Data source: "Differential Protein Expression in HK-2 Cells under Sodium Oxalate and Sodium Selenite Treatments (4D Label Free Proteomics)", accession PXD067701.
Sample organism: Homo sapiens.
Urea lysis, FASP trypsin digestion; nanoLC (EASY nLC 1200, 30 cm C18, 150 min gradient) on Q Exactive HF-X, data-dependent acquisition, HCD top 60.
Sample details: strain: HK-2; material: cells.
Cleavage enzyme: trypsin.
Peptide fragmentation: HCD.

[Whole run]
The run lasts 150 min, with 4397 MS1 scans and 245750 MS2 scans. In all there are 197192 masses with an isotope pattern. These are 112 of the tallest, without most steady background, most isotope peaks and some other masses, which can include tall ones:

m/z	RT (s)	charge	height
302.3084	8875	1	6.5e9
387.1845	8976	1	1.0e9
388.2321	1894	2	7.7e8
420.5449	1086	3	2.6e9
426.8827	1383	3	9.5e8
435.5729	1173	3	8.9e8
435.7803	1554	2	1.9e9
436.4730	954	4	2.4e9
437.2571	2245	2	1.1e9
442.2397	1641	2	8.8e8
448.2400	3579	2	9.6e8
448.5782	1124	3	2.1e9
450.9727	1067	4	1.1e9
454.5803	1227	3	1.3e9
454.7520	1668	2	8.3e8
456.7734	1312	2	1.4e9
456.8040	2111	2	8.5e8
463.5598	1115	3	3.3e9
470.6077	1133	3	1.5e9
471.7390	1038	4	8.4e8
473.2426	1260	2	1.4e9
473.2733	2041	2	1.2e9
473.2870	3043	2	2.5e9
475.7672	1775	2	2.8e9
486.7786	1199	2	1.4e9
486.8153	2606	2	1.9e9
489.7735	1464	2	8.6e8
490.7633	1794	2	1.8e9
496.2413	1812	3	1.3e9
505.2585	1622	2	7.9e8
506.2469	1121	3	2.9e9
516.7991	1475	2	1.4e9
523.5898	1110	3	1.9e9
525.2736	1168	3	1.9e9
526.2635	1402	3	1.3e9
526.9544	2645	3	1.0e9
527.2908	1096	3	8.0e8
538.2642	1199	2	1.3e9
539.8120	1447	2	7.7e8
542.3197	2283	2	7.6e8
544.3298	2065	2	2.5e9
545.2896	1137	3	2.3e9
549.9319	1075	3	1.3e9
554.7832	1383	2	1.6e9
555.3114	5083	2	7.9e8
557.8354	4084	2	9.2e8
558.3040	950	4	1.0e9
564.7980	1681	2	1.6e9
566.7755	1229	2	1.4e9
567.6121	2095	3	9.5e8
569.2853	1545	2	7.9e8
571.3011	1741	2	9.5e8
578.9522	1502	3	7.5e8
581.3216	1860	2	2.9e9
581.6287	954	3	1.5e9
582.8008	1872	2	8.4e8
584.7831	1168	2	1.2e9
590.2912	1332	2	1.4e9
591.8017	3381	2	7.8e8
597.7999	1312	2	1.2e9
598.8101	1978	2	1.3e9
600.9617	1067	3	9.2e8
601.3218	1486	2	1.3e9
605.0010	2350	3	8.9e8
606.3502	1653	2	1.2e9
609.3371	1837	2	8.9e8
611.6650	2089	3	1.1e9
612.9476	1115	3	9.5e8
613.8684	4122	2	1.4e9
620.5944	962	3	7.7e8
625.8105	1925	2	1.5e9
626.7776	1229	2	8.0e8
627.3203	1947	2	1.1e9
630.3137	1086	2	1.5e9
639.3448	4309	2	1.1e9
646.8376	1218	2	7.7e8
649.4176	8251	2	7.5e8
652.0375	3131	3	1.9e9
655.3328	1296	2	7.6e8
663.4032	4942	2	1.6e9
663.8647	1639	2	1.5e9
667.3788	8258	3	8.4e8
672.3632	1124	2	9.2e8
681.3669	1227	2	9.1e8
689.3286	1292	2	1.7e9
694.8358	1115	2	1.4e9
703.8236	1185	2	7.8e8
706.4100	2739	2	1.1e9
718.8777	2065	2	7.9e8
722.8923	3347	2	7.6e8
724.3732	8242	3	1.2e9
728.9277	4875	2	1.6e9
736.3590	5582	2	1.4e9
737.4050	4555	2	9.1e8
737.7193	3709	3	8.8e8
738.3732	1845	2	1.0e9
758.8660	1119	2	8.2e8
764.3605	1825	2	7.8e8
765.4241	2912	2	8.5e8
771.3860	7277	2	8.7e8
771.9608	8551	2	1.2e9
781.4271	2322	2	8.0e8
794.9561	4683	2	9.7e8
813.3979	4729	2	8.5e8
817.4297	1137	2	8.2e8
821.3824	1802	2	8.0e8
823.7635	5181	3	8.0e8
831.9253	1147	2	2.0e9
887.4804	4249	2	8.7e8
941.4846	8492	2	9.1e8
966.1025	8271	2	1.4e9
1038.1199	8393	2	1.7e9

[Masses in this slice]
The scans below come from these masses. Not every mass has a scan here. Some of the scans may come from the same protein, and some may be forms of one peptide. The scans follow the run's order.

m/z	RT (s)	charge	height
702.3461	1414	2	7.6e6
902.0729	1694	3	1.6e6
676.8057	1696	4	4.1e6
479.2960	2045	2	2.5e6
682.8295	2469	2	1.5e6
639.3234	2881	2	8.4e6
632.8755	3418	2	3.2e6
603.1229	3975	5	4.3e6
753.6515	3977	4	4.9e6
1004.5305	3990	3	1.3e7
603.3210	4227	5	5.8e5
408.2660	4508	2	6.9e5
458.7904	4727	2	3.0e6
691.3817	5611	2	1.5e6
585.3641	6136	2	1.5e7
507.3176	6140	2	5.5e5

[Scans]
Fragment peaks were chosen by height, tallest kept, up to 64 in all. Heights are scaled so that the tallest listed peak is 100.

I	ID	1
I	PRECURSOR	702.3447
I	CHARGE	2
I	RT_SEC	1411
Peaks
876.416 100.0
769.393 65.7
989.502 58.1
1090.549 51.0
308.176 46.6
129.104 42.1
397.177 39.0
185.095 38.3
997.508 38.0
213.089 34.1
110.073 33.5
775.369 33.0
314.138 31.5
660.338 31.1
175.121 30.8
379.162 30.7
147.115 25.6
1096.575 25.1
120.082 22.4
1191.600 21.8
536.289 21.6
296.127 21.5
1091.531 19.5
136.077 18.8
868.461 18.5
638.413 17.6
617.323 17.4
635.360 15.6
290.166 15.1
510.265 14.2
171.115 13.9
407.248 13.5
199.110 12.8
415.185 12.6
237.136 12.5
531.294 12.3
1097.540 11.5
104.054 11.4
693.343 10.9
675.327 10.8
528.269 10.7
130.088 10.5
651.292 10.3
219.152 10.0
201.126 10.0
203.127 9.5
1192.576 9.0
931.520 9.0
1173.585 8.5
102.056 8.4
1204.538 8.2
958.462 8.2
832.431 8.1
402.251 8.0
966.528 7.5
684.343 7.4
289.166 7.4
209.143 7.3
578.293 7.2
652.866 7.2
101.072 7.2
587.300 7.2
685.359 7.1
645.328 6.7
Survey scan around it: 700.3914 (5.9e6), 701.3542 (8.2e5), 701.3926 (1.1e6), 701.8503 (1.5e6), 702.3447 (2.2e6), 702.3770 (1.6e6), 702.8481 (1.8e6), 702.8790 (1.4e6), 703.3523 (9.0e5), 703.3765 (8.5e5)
Possible identities:
1) DPTTLTDEEINR - firm, 99%
Matched peaks: imm E 102.056, int. PT-CO 171.115, y1 175.121, a2 185.095, int. PT 199.110, b2 213.089, y2 289.166, b3-H2O 296.127, b3 314.138, b4-H2O 397.177, y3 402.251, b4 415.185, b5-H2O 510.265, b5 528.269, y4 531.294, y10-H2O^2 587.300, y5 660.338, p-H2O^2 693.343, y6 775.369, y7 876.416, y8 989.502, y9 1090.549, y10-H2O 1173.585, y10 1191.600

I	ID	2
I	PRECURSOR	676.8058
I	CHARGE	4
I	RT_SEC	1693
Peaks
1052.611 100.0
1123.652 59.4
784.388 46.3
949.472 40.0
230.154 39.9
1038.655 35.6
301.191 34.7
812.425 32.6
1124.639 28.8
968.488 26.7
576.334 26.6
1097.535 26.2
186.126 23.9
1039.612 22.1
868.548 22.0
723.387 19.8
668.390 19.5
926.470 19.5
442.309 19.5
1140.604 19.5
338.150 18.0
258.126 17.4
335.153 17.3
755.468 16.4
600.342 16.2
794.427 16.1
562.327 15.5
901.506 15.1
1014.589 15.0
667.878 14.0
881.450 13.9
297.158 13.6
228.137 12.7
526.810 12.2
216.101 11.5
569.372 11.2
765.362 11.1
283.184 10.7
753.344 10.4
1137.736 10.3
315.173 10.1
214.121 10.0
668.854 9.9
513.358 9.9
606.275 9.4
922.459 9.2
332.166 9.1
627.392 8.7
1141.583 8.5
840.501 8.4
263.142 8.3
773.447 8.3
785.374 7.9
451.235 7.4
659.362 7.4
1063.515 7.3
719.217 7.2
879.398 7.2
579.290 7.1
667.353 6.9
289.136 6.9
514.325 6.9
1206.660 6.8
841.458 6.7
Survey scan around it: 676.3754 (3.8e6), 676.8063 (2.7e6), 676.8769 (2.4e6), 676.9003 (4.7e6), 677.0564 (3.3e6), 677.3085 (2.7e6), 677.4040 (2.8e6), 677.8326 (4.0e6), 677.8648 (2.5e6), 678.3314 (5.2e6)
Possible identities:
1) ASGKPGEC[Carbamidomethyl]C[Carbamidomethyl]DLYEC[Carbamidomethyl]KPVFGVDC[Carbamidomethyl]R - good, 90%
Matched peaks: b3 216.101, y2 335.153, y5 606.275, y6 753.344, y12^2 765.362, y14^2 879.398, y8 949.472
Probable co-eluting peptide: TKAPDDLVAPVVK, 2+, precursor 676.90. Ions: b2 230.154, b3 301.191, y4 442.309, y10 1052.611, y11 1123.652

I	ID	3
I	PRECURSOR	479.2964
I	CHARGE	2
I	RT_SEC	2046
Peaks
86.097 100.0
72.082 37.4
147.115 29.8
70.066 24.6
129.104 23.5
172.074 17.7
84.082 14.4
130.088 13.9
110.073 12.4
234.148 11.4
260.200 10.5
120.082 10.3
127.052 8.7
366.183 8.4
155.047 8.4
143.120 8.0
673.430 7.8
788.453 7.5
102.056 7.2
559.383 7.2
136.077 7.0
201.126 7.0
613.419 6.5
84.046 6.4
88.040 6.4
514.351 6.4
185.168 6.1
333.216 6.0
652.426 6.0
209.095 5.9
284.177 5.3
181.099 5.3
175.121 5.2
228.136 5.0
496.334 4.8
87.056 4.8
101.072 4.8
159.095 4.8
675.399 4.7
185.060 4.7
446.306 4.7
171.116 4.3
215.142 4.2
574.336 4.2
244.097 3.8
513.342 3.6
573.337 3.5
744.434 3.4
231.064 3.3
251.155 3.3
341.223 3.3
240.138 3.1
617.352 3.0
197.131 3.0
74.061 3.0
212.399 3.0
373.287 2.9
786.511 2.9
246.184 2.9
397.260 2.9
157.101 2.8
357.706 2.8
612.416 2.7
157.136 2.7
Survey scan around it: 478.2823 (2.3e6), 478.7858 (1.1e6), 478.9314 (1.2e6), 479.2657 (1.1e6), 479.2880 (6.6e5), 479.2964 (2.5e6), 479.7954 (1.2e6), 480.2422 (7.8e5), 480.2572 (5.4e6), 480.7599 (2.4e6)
Possible identities:
1) GNLNILVSK - firm, 99%
Matched peaks: imm V 72.082, imm K-NH3 84.082, imm L/I 86.097, imm N 87.056, y1-H2O 129.104, y1-NH3 130.088, y1 147.115, b2-NH3 155.047, b2 172.074, y4-NH3^2 215.142, int. NL 228.136, y2 234.148, y3 333.216, int. LNI 341.223, y4 446.306, y5 559.383, y6 673.430, y7 786.511

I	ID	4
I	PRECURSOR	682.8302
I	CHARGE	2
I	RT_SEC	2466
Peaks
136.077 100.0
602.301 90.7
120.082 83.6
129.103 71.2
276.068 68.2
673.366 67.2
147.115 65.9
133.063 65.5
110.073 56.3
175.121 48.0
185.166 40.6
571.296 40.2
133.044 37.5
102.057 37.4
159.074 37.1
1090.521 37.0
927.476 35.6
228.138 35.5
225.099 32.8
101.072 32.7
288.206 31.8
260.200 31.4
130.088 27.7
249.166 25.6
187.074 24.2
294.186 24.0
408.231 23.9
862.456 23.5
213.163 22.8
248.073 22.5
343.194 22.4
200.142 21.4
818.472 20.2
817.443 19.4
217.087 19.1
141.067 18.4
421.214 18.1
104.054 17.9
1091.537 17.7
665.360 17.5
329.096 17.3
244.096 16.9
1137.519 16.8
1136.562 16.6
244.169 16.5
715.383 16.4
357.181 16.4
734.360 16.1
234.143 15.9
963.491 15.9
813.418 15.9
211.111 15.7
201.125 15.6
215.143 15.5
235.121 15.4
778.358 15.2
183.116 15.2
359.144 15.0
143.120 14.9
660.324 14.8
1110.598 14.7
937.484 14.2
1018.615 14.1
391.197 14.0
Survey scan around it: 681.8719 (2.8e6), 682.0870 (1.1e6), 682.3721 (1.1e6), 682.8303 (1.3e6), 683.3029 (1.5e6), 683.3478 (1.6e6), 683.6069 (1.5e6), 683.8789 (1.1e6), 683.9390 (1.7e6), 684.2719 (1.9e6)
Possible identities:
1) LNDC[Carbamidomethyl]FIPC[Carbamidomethyl]TPK - firm, 99%
Matched peaks: imm F 120.082, y1-H2O 129.103, y1-NH3 130.088, imm C(cam) 133.044, y1 147.115, a2 200.142, b2-NH3 211.111, b2 228.138, y2 244.169, int. PC[Carbamidomethyl]T 359.144, y5 602.301, y6 715.383, y7 862.456, y9 1137.519

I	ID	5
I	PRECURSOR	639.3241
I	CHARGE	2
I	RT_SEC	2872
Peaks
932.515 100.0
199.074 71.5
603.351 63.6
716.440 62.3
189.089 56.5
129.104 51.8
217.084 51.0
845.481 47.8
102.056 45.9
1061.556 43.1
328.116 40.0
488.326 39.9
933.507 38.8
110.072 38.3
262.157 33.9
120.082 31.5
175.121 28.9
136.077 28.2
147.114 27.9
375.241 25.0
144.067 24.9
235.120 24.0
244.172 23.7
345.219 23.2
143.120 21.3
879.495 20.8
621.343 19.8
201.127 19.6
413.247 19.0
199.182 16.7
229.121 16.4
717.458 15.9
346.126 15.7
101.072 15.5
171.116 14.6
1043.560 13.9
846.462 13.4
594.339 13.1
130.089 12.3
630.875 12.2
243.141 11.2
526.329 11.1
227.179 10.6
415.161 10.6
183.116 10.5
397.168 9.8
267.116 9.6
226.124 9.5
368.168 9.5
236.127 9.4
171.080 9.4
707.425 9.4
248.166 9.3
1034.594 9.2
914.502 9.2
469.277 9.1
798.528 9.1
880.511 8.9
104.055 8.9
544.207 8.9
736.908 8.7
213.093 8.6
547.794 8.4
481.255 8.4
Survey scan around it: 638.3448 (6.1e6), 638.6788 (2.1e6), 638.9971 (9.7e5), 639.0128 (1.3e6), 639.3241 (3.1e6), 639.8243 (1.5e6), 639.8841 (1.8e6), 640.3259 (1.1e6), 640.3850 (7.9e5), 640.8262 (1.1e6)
Possible identities:
1) DTESELDLISR - firm, 99%
Matched peaks: imm E 102.056, y1 175.121, int. IS-H2O 183.116, a2 189.089, b2-H2O 199.074, int. LI-CO 199.182, int. IS 201.127, b2 217.084, int. LI 227.179, int. LD 229.121, y2 262.157, b3-H2O 328.116, b3 346.126, y3 375.241, y4 488.326, y5 603.351, y6 716.440, y7 845.481, y8-H2O 914.502, y8 932.515, y9-H2O 1043.560, y9 1061.556

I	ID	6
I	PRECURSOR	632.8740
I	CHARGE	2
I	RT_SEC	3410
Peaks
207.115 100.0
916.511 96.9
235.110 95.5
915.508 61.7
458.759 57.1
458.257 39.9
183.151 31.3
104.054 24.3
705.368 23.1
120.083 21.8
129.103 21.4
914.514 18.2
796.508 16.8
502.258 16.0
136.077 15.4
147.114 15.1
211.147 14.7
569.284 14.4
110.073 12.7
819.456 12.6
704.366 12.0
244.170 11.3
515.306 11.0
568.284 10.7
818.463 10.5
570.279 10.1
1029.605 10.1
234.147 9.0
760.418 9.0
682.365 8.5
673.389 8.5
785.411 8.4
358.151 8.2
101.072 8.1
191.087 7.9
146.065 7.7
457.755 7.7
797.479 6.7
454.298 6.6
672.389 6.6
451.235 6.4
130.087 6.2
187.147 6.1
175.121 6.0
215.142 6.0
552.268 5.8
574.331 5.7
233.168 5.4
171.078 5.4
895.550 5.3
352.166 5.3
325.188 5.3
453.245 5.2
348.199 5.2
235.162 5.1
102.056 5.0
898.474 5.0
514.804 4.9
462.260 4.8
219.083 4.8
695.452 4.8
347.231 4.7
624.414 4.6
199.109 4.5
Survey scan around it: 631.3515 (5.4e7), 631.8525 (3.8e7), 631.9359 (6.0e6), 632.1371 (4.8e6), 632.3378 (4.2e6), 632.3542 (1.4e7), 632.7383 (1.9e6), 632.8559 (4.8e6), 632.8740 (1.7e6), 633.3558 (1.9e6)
Possible identities:
1) GGGPTVTAGLPLPK - good, 90%
Matched peaks: y1-H2O 129.103, y1-NH3 130.087, y1 147.114, y2 244.170, b5-H2O 352.166, b6-H2O 451.235, y4 454.298, b7-H2O 552.268, b7 570.279, y6 624.414, y7 695.452, y8 796.508, y9 895.550

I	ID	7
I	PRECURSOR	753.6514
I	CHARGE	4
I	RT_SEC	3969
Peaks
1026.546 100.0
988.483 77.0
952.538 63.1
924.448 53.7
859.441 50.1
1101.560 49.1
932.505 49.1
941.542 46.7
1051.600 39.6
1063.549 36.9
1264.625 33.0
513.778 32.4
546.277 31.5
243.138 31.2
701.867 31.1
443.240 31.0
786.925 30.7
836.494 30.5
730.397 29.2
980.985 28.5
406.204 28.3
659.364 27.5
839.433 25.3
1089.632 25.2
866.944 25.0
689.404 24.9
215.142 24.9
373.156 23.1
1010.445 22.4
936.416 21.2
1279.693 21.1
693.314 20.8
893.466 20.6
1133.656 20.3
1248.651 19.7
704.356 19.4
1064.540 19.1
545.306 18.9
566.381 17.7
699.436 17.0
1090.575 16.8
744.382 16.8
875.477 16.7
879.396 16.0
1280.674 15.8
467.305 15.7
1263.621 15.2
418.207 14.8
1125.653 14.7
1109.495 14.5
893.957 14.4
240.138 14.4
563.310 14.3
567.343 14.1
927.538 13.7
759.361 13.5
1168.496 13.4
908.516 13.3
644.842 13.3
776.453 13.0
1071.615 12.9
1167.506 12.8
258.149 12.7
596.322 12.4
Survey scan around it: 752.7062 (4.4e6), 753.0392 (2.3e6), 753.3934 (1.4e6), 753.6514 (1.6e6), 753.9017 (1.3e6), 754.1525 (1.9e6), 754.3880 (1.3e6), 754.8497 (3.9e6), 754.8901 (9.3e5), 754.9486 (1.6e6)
Possible identities:
1) GEWIKPGAIVIDC[Carbamidomethyl]GINYVPDDKKPNGR - firm, 99%
Matched peaks: b3 373.156, y4 443.240, y9^2 513.778, y10^2 563.310, b5-H2O 596.322, y11^2 644.842, y6 699.436, y12^2 701.867, y14^2 786.925, b8 839.433, y15^2 866.944, y16^2 924.448, b9 952.538, y17^2 980.985, y9 1026.546, b10 1051.600, b20-H2O^2 1090.575, b12 1279.693
Probable co-eluting peptide: ELYLEEALQNER, 2+, precursor 753.89. Ions: b2 243.138, b3 406.204, y3 418.207, y6 730.397, y7 859.441, y8 988.483, y9 1101.560, y10 1264.625

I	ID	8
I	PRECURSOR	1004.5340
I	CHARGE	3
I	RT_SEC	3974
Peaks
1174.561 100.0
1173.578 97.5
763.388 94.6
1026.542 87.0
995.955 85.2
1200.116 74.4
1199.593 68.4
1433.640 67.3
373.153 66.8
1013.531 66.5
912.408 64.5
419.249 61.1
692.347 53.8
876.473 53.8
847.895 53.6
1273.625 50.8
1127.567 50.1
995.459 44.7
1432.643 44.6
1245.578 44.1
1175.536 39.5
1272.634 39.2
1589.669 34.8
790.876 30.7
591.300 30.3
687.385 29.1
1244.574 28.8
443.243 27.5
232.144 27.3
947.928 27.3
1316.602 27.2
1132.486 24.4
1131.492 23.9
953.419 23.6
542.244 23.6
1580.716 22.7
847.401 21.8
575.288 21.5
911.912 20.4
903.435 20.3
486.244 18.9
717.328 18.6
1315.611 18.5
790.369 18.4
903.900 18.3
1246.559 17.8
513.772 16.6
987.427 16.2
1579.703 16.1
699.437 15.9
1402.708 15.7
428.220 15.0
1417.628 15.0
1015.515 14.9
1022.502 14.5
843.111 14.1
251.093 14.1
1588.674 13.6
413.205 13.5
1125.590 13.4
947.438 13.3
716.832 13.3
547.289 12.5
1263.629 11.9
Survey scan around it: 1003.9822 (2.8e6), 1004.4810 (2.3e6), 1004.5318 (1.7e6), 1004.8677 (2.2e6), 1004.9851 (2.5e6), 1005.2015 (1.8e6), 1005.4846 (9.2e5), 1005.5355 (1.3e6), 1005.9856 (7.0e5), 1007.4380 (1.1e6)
Same neutral mass as scan 7, at another charge and at about the same time. The peaks in common include that scan's b3, y4, y6, y9 and y9^2.
Possible identities:
1) GEWIKPGAIVIDC[Carbamidomethyl]GINYVPDDKKPNGR - good, 90%
Matched peaks: y2 232.144, b3 373.153, y4 443.243, b4 486.244, y9^2 513.772, y6 699.437, y9 1026.542, y10 1125.590, y22^2 1199.593, y12 1402.708
Probable co-eluting peptide: LAENFC[Carbamidomethyl]VC[Carbamidomethyl]HLATGDMLR, 2+, precursor 1003.98. Ions: y3 419.249, b4 428.220, b5 575.288, y5 591.300, y6 692.347, y7 763.388, y8 876.473, y9 1013.531, y11 1272.634

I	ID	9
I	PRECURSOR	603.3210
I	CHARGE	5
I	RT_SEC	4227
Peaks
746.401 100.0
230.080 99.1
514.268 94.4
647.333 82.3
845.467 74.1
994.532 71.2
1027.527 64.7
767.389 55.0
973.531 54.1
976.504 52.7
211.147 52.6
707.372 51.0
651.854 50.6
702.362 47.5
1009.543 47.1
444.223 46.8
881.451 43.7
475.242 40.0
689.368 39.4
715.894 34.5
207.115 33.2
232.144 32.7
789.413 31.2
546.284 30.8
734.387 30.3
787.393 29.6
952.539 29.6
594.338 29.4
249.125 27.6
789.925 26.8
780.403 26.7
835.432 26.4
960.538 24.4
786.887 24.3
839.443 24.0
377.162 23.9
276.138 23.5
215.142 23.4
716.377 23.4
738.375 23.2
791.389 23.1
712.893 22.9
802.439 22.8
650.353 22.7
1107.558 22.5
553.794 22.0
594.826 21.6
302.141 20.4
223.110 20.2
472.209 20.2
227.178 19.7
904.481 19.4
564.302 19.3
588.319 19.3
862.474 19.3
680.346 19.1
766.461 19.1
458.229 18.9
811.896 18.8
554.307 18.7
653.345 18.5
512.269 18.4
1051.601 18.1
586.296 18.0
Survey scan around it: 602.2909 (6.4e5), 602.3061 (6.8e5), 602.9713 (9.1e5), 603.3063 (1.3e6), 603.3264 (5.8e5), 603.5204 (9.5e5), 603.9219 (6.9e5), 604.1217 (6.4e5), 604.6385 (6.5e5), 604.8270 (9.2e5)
Relative to scan 8, the neutral mass is about 0.99 Da heavier. Shared peaks include scan 8's y2. Shifted by that mass, divided by the ion's charge: that scan's y4 to 444.223, y9 to 1027.527, y9^2 to 514.268.
Possible identities:
1) GEWIKPGAIVIDC[Carbamidomethyl]GINYVPDDKKPN[Deamidated]GR - good, 90%
Matched peaks: y2 232.144, y4 444.223, y9^2 514.268, y12^2 702.362, y14^2 787.393, b8 839.443, b9 952.539, y9 1027.527, b10 1051.601

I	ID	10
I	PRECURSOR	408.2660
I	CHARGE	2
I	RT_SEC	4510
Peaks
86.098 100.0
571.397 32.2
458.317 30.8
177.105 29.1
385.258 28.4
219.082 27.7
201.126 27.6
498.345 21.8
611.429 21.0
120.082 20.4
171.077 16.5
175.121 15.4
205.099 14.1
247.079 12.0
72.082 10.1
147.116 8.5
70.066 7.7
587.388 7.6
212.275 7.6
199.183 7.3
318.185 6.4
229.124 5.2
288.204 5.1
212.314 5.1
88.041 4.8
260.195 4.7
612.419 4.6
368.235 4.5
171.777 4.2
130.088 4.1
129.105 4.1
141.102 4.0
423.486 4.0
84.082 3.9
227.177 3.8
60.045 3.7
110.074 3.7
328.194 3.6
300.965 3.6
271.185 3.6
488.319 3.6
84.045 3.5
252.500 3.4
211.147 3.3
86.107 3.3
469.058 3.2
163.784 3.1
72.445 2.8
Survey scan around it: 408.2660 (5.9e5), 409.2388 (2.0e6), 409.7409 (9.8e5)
Possible identities:
1) GFILPIR - firm, 98%
Matched peaks: imm P 70.066, imm L/I 86.098, imm F 120.082, y1 175.121, a2 177.105, int. IL-CO 199.183, b2 205.099, int. LP 211.147, int. IL 227.177, y2 288.204, b3 318.185, y3-NH3 368.235, y3 385.258, y4 498.345, y5 611.429

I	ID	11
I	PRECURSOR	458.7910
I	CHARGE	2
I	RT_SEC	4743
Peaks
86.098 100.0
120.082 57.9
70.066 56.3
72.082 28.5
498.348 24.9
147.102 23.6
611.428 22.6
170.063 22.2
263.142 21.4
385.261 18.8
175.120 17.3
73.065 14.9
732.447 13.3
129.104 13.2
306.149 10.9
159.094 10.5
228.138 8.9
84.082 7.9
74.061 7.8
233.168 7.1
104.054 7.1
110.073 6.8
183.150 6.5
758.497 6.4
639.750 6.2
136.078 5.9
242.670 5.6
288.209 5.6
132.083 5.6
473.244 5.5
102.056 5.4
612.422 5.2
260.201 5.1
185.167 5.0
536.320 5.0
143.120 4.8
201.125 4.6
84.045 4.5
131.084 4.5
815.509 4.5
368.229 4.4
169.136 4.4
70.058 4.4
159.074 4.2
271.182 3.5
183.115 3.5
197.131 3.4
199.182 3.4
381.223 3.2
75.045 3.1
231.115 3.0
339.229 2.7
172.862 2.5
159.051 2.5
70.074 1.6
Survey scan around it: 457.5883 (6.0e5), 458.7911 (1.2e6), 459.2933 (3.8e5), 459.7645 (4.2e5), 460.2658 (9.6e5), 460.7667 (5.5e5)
Compared with scan 10, this peptide measures about 101.05 Da heavier. The peaks in common include scan 10's y1, y2, y3, y4 and y5. Shifted by that mass: that scan's b2 to 306.149 (b3 here).
Possible identities:
1) TGFILPIR - firm, 99%
Matched peaks: imm P 70.066, a1 74.061, imm L/I 86.098, imm F 120.082, a2 131.084, b2 159.074, y1 175.120, y2-NH3 271.182, y2 288.209, b3 306.149, y3-NH3 368.229, y3 385.261, y4 498.348, y5 611.428, y6 758.497, y7 815.509

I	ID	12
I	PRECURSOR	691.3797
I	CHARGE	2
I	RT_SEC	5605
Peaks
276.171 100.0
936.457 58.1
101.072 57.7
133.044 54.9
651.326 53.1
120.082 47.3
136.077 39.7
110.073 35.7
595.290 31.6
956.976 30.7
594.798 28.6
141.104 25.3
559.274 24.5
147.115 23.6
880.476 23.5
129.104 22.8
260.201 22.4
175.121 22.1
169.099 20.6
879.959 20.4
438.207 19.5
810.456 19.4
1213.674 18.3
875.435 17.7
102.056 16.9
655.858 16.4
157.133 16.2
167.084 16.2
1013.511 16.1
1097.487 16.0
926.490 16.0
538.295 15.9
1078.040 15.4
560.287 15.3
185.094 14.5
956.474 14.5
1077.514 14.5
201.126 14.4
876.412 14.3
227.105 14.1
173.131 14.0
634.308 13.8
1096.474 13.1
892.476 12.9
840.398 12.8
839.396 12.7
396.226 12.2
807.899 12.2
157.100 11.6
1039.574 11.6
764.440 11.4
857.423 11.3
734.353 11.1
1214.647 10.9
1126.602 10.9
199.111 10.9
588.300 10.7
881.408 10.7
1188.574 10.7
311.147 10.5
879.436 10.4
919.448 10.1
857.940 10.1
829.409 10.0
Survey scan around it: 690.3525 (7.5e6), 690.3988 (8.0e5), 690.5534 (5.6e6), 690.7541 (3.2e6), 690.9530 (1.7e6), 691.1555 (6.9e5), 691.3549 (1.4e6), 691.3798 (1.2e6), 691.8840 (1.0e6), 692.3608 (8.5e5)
Possible identities:
1) APSSFQLLYDLK - fair, 65%
Matched peaks: imm Q 101.072, imm F 120.082, y1-H2O 129.104, imm Y 136.077, a2 141.104, y1 147.115, b2 169.099, y2 260.201, y4 538.295, y11^2 655.858, y8 1039.574, y9 1126.602, y10 1213.674

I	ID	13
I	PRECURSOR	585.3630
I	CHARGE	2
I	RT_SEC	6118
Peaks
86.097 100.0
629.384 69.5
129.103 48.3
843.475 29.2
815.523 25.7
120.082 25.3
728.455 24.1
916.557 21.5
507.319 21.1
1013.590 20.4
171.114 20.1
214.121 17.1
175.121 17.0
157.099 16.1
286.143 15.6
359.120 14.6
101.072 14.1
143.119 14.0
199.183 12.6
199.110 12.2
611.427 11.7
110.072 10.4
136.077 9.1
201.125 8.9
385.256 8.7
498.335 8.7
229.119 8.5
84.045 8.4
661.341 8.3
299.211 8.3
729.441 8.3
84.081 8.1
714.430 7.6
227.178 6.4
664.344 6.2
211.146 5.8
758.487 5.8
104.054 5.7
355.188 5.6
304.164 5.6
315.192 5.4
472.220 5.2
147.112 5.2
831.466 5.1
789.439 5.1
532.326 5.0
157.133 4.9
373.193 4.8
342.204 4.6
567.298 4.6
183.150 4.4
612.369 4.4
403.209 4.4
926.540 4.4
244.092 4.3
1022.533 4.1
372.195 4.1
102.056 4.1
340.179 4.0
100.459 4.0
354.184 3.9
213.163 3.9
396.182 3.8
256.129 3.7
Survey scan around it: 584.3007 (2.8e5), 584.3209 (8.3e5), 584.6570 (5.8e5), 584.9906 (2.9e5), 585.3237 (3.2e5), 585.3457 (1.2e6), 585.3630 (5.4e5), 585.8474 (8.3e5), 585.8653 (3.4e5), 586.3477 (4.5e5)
Against scan 11, this peptide measures about 253.14 Da heavier. The peaks in common include scan 11's y1, y3, y4, y5, y6 and y7.
Possible identities:
1) GVPTGFILPIR - firm, 99%
Matched peaks: imm L/I 86.097, imm F 120.082, a2 129.103, b2 157.099, y1 175.121, int. PTG 256.129, y3 385.256, y4 498.335, y9^2 507.319, y5 611.427, y6 758.487, y7 815.523, y8 916.557

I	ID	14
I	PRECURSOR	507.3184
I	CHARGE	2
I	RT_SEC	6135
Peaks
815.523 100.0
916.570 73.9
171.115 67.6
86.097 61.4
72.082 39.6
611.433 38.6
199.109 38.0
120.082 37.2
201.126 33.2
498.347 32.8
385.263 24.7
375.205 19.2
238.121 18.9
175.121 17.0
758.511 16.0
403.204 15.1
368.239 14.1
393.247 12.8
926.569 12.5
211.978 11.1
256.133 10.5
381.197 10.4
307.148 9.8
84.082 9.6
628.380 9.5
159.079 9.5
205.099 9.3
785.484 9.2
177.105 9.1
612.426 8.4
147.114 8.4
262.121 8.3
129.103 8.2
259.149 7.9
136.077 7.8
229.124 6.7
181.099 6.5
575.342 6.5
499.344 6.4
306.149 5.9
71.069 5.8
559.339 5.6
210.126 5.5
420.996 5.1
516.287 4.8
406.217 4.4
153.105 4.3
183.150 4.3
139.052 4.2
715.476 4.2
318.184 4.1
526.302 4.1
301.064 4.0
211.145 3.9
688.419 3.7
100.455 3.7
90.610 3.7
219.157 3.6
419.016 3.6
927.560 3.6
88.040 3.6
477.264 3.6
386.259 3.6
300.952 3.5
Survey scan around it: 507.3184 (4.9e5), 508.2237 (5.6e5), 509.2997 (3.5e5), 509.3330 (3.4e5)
Against scan 11, the neutral mass is about 97.05 Da heavier. The peaks in common include scan 11's y1, y3, y4, y5, y6 and y7. Shifted by that mass: that scan's b2 to 256.133 (b3 here), b3 to 403.204 (b4 here).
Possible identities:
1) PTGFILPIR - firm, 99%
Matched peaks: imm L/I 86.097, imm F 120.082, int. TG 159.079, a2 171.115, y1 175.121, int. GF-CO 177.105, b2-H2O 181.099, int. LP-CO 183.150, b2 199.109, int. GF 205.099, int. LP 211.145, b3-H2O 238.121, b3 256.133, int. TGF 306.149, int. GFI 318.184, y3-NH3 368.239, a4 375.205, y3 385.263, b4 403.204, y4 498.347, b5 516.287, y5 611.433, y6 758.511, y7 815.523, y8 916.570

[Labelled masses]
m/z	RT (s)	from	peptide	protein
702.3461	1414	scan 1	DPTTLTDEEINR	MTHFD1
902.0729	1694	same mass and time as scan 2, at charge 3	ASGKPGEC[Carbamidomethyl]C[Carbamidomethyl]DLYEC[Carbamidomethyl]KPVFGVDC[Carbamidomethyl]R	CRIM1
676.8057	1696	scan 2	ASGKPGEC[Carbamidomethyl]C[Carbamidomethyl]DLYEC[Carbamidomethyl]KPVFGVDC[Carbamidomethyl]R	CRIM1
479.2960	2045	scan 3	GNLNILVSK	CRIM1
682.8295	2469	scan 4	LNDC[Carbamidomethyl]FIPC[Carbamidomethyl]TPK	MTHFD1
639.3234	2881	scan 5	DTESELDLISR	MTHFD1
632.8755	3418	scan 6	GGGPTVTAGLPLPK	MTHFD1
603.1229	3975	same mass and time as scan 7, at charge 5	GEWIKPGAIVIDC[Carbamidomethyl]GINYVPDDKKPNGR	MTHFD1
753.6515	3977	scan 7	GEWIKPGAIVIDC[Carbamidomethyl]GINYVPDDKKPNGR	MTHFD1
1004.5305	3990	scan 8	GEWIKPGAIVIDC[Carbamidomethyl]GINYVPDDKKPNGR	MTHFD1
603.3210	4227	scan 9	GEWIKPGAIVIDC[Carbamidomethyl]GINYVPDDKKPN[Deamidated]GR	MTHFD1
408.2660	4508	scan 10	GFILPIR	MTHFD1
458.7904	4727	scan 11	TGFILPIR	MTHFD1
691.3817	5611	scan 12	APSSFQLLYDLK (uncertain)	MTHFD1, if the peptide is right
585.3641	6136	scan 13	GVPTGFILPIR	MTHFD1
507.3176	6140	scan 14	PTGFILPIR	MTHFD1

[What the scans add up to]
- Scans 1, 4, 5, 6, 7, 8, 9, 10, 11, 13 and 14: 9 peptides of C-1-tetrahydrofolate synthase, cytoplasmic (MTHFD1, P11586). These scans cover residues 140-150, 224-250, 506-517, 708-721, 762-772 and 879-889 of its 935 residues. Scan 12 may belong here too.
- Scans 2 and 3: 2 peptides of Cysteine-rich motor neuron 1 protein (CRIM1, Q9NZV1). These scans cover residues 225-256 of its 1036 residues.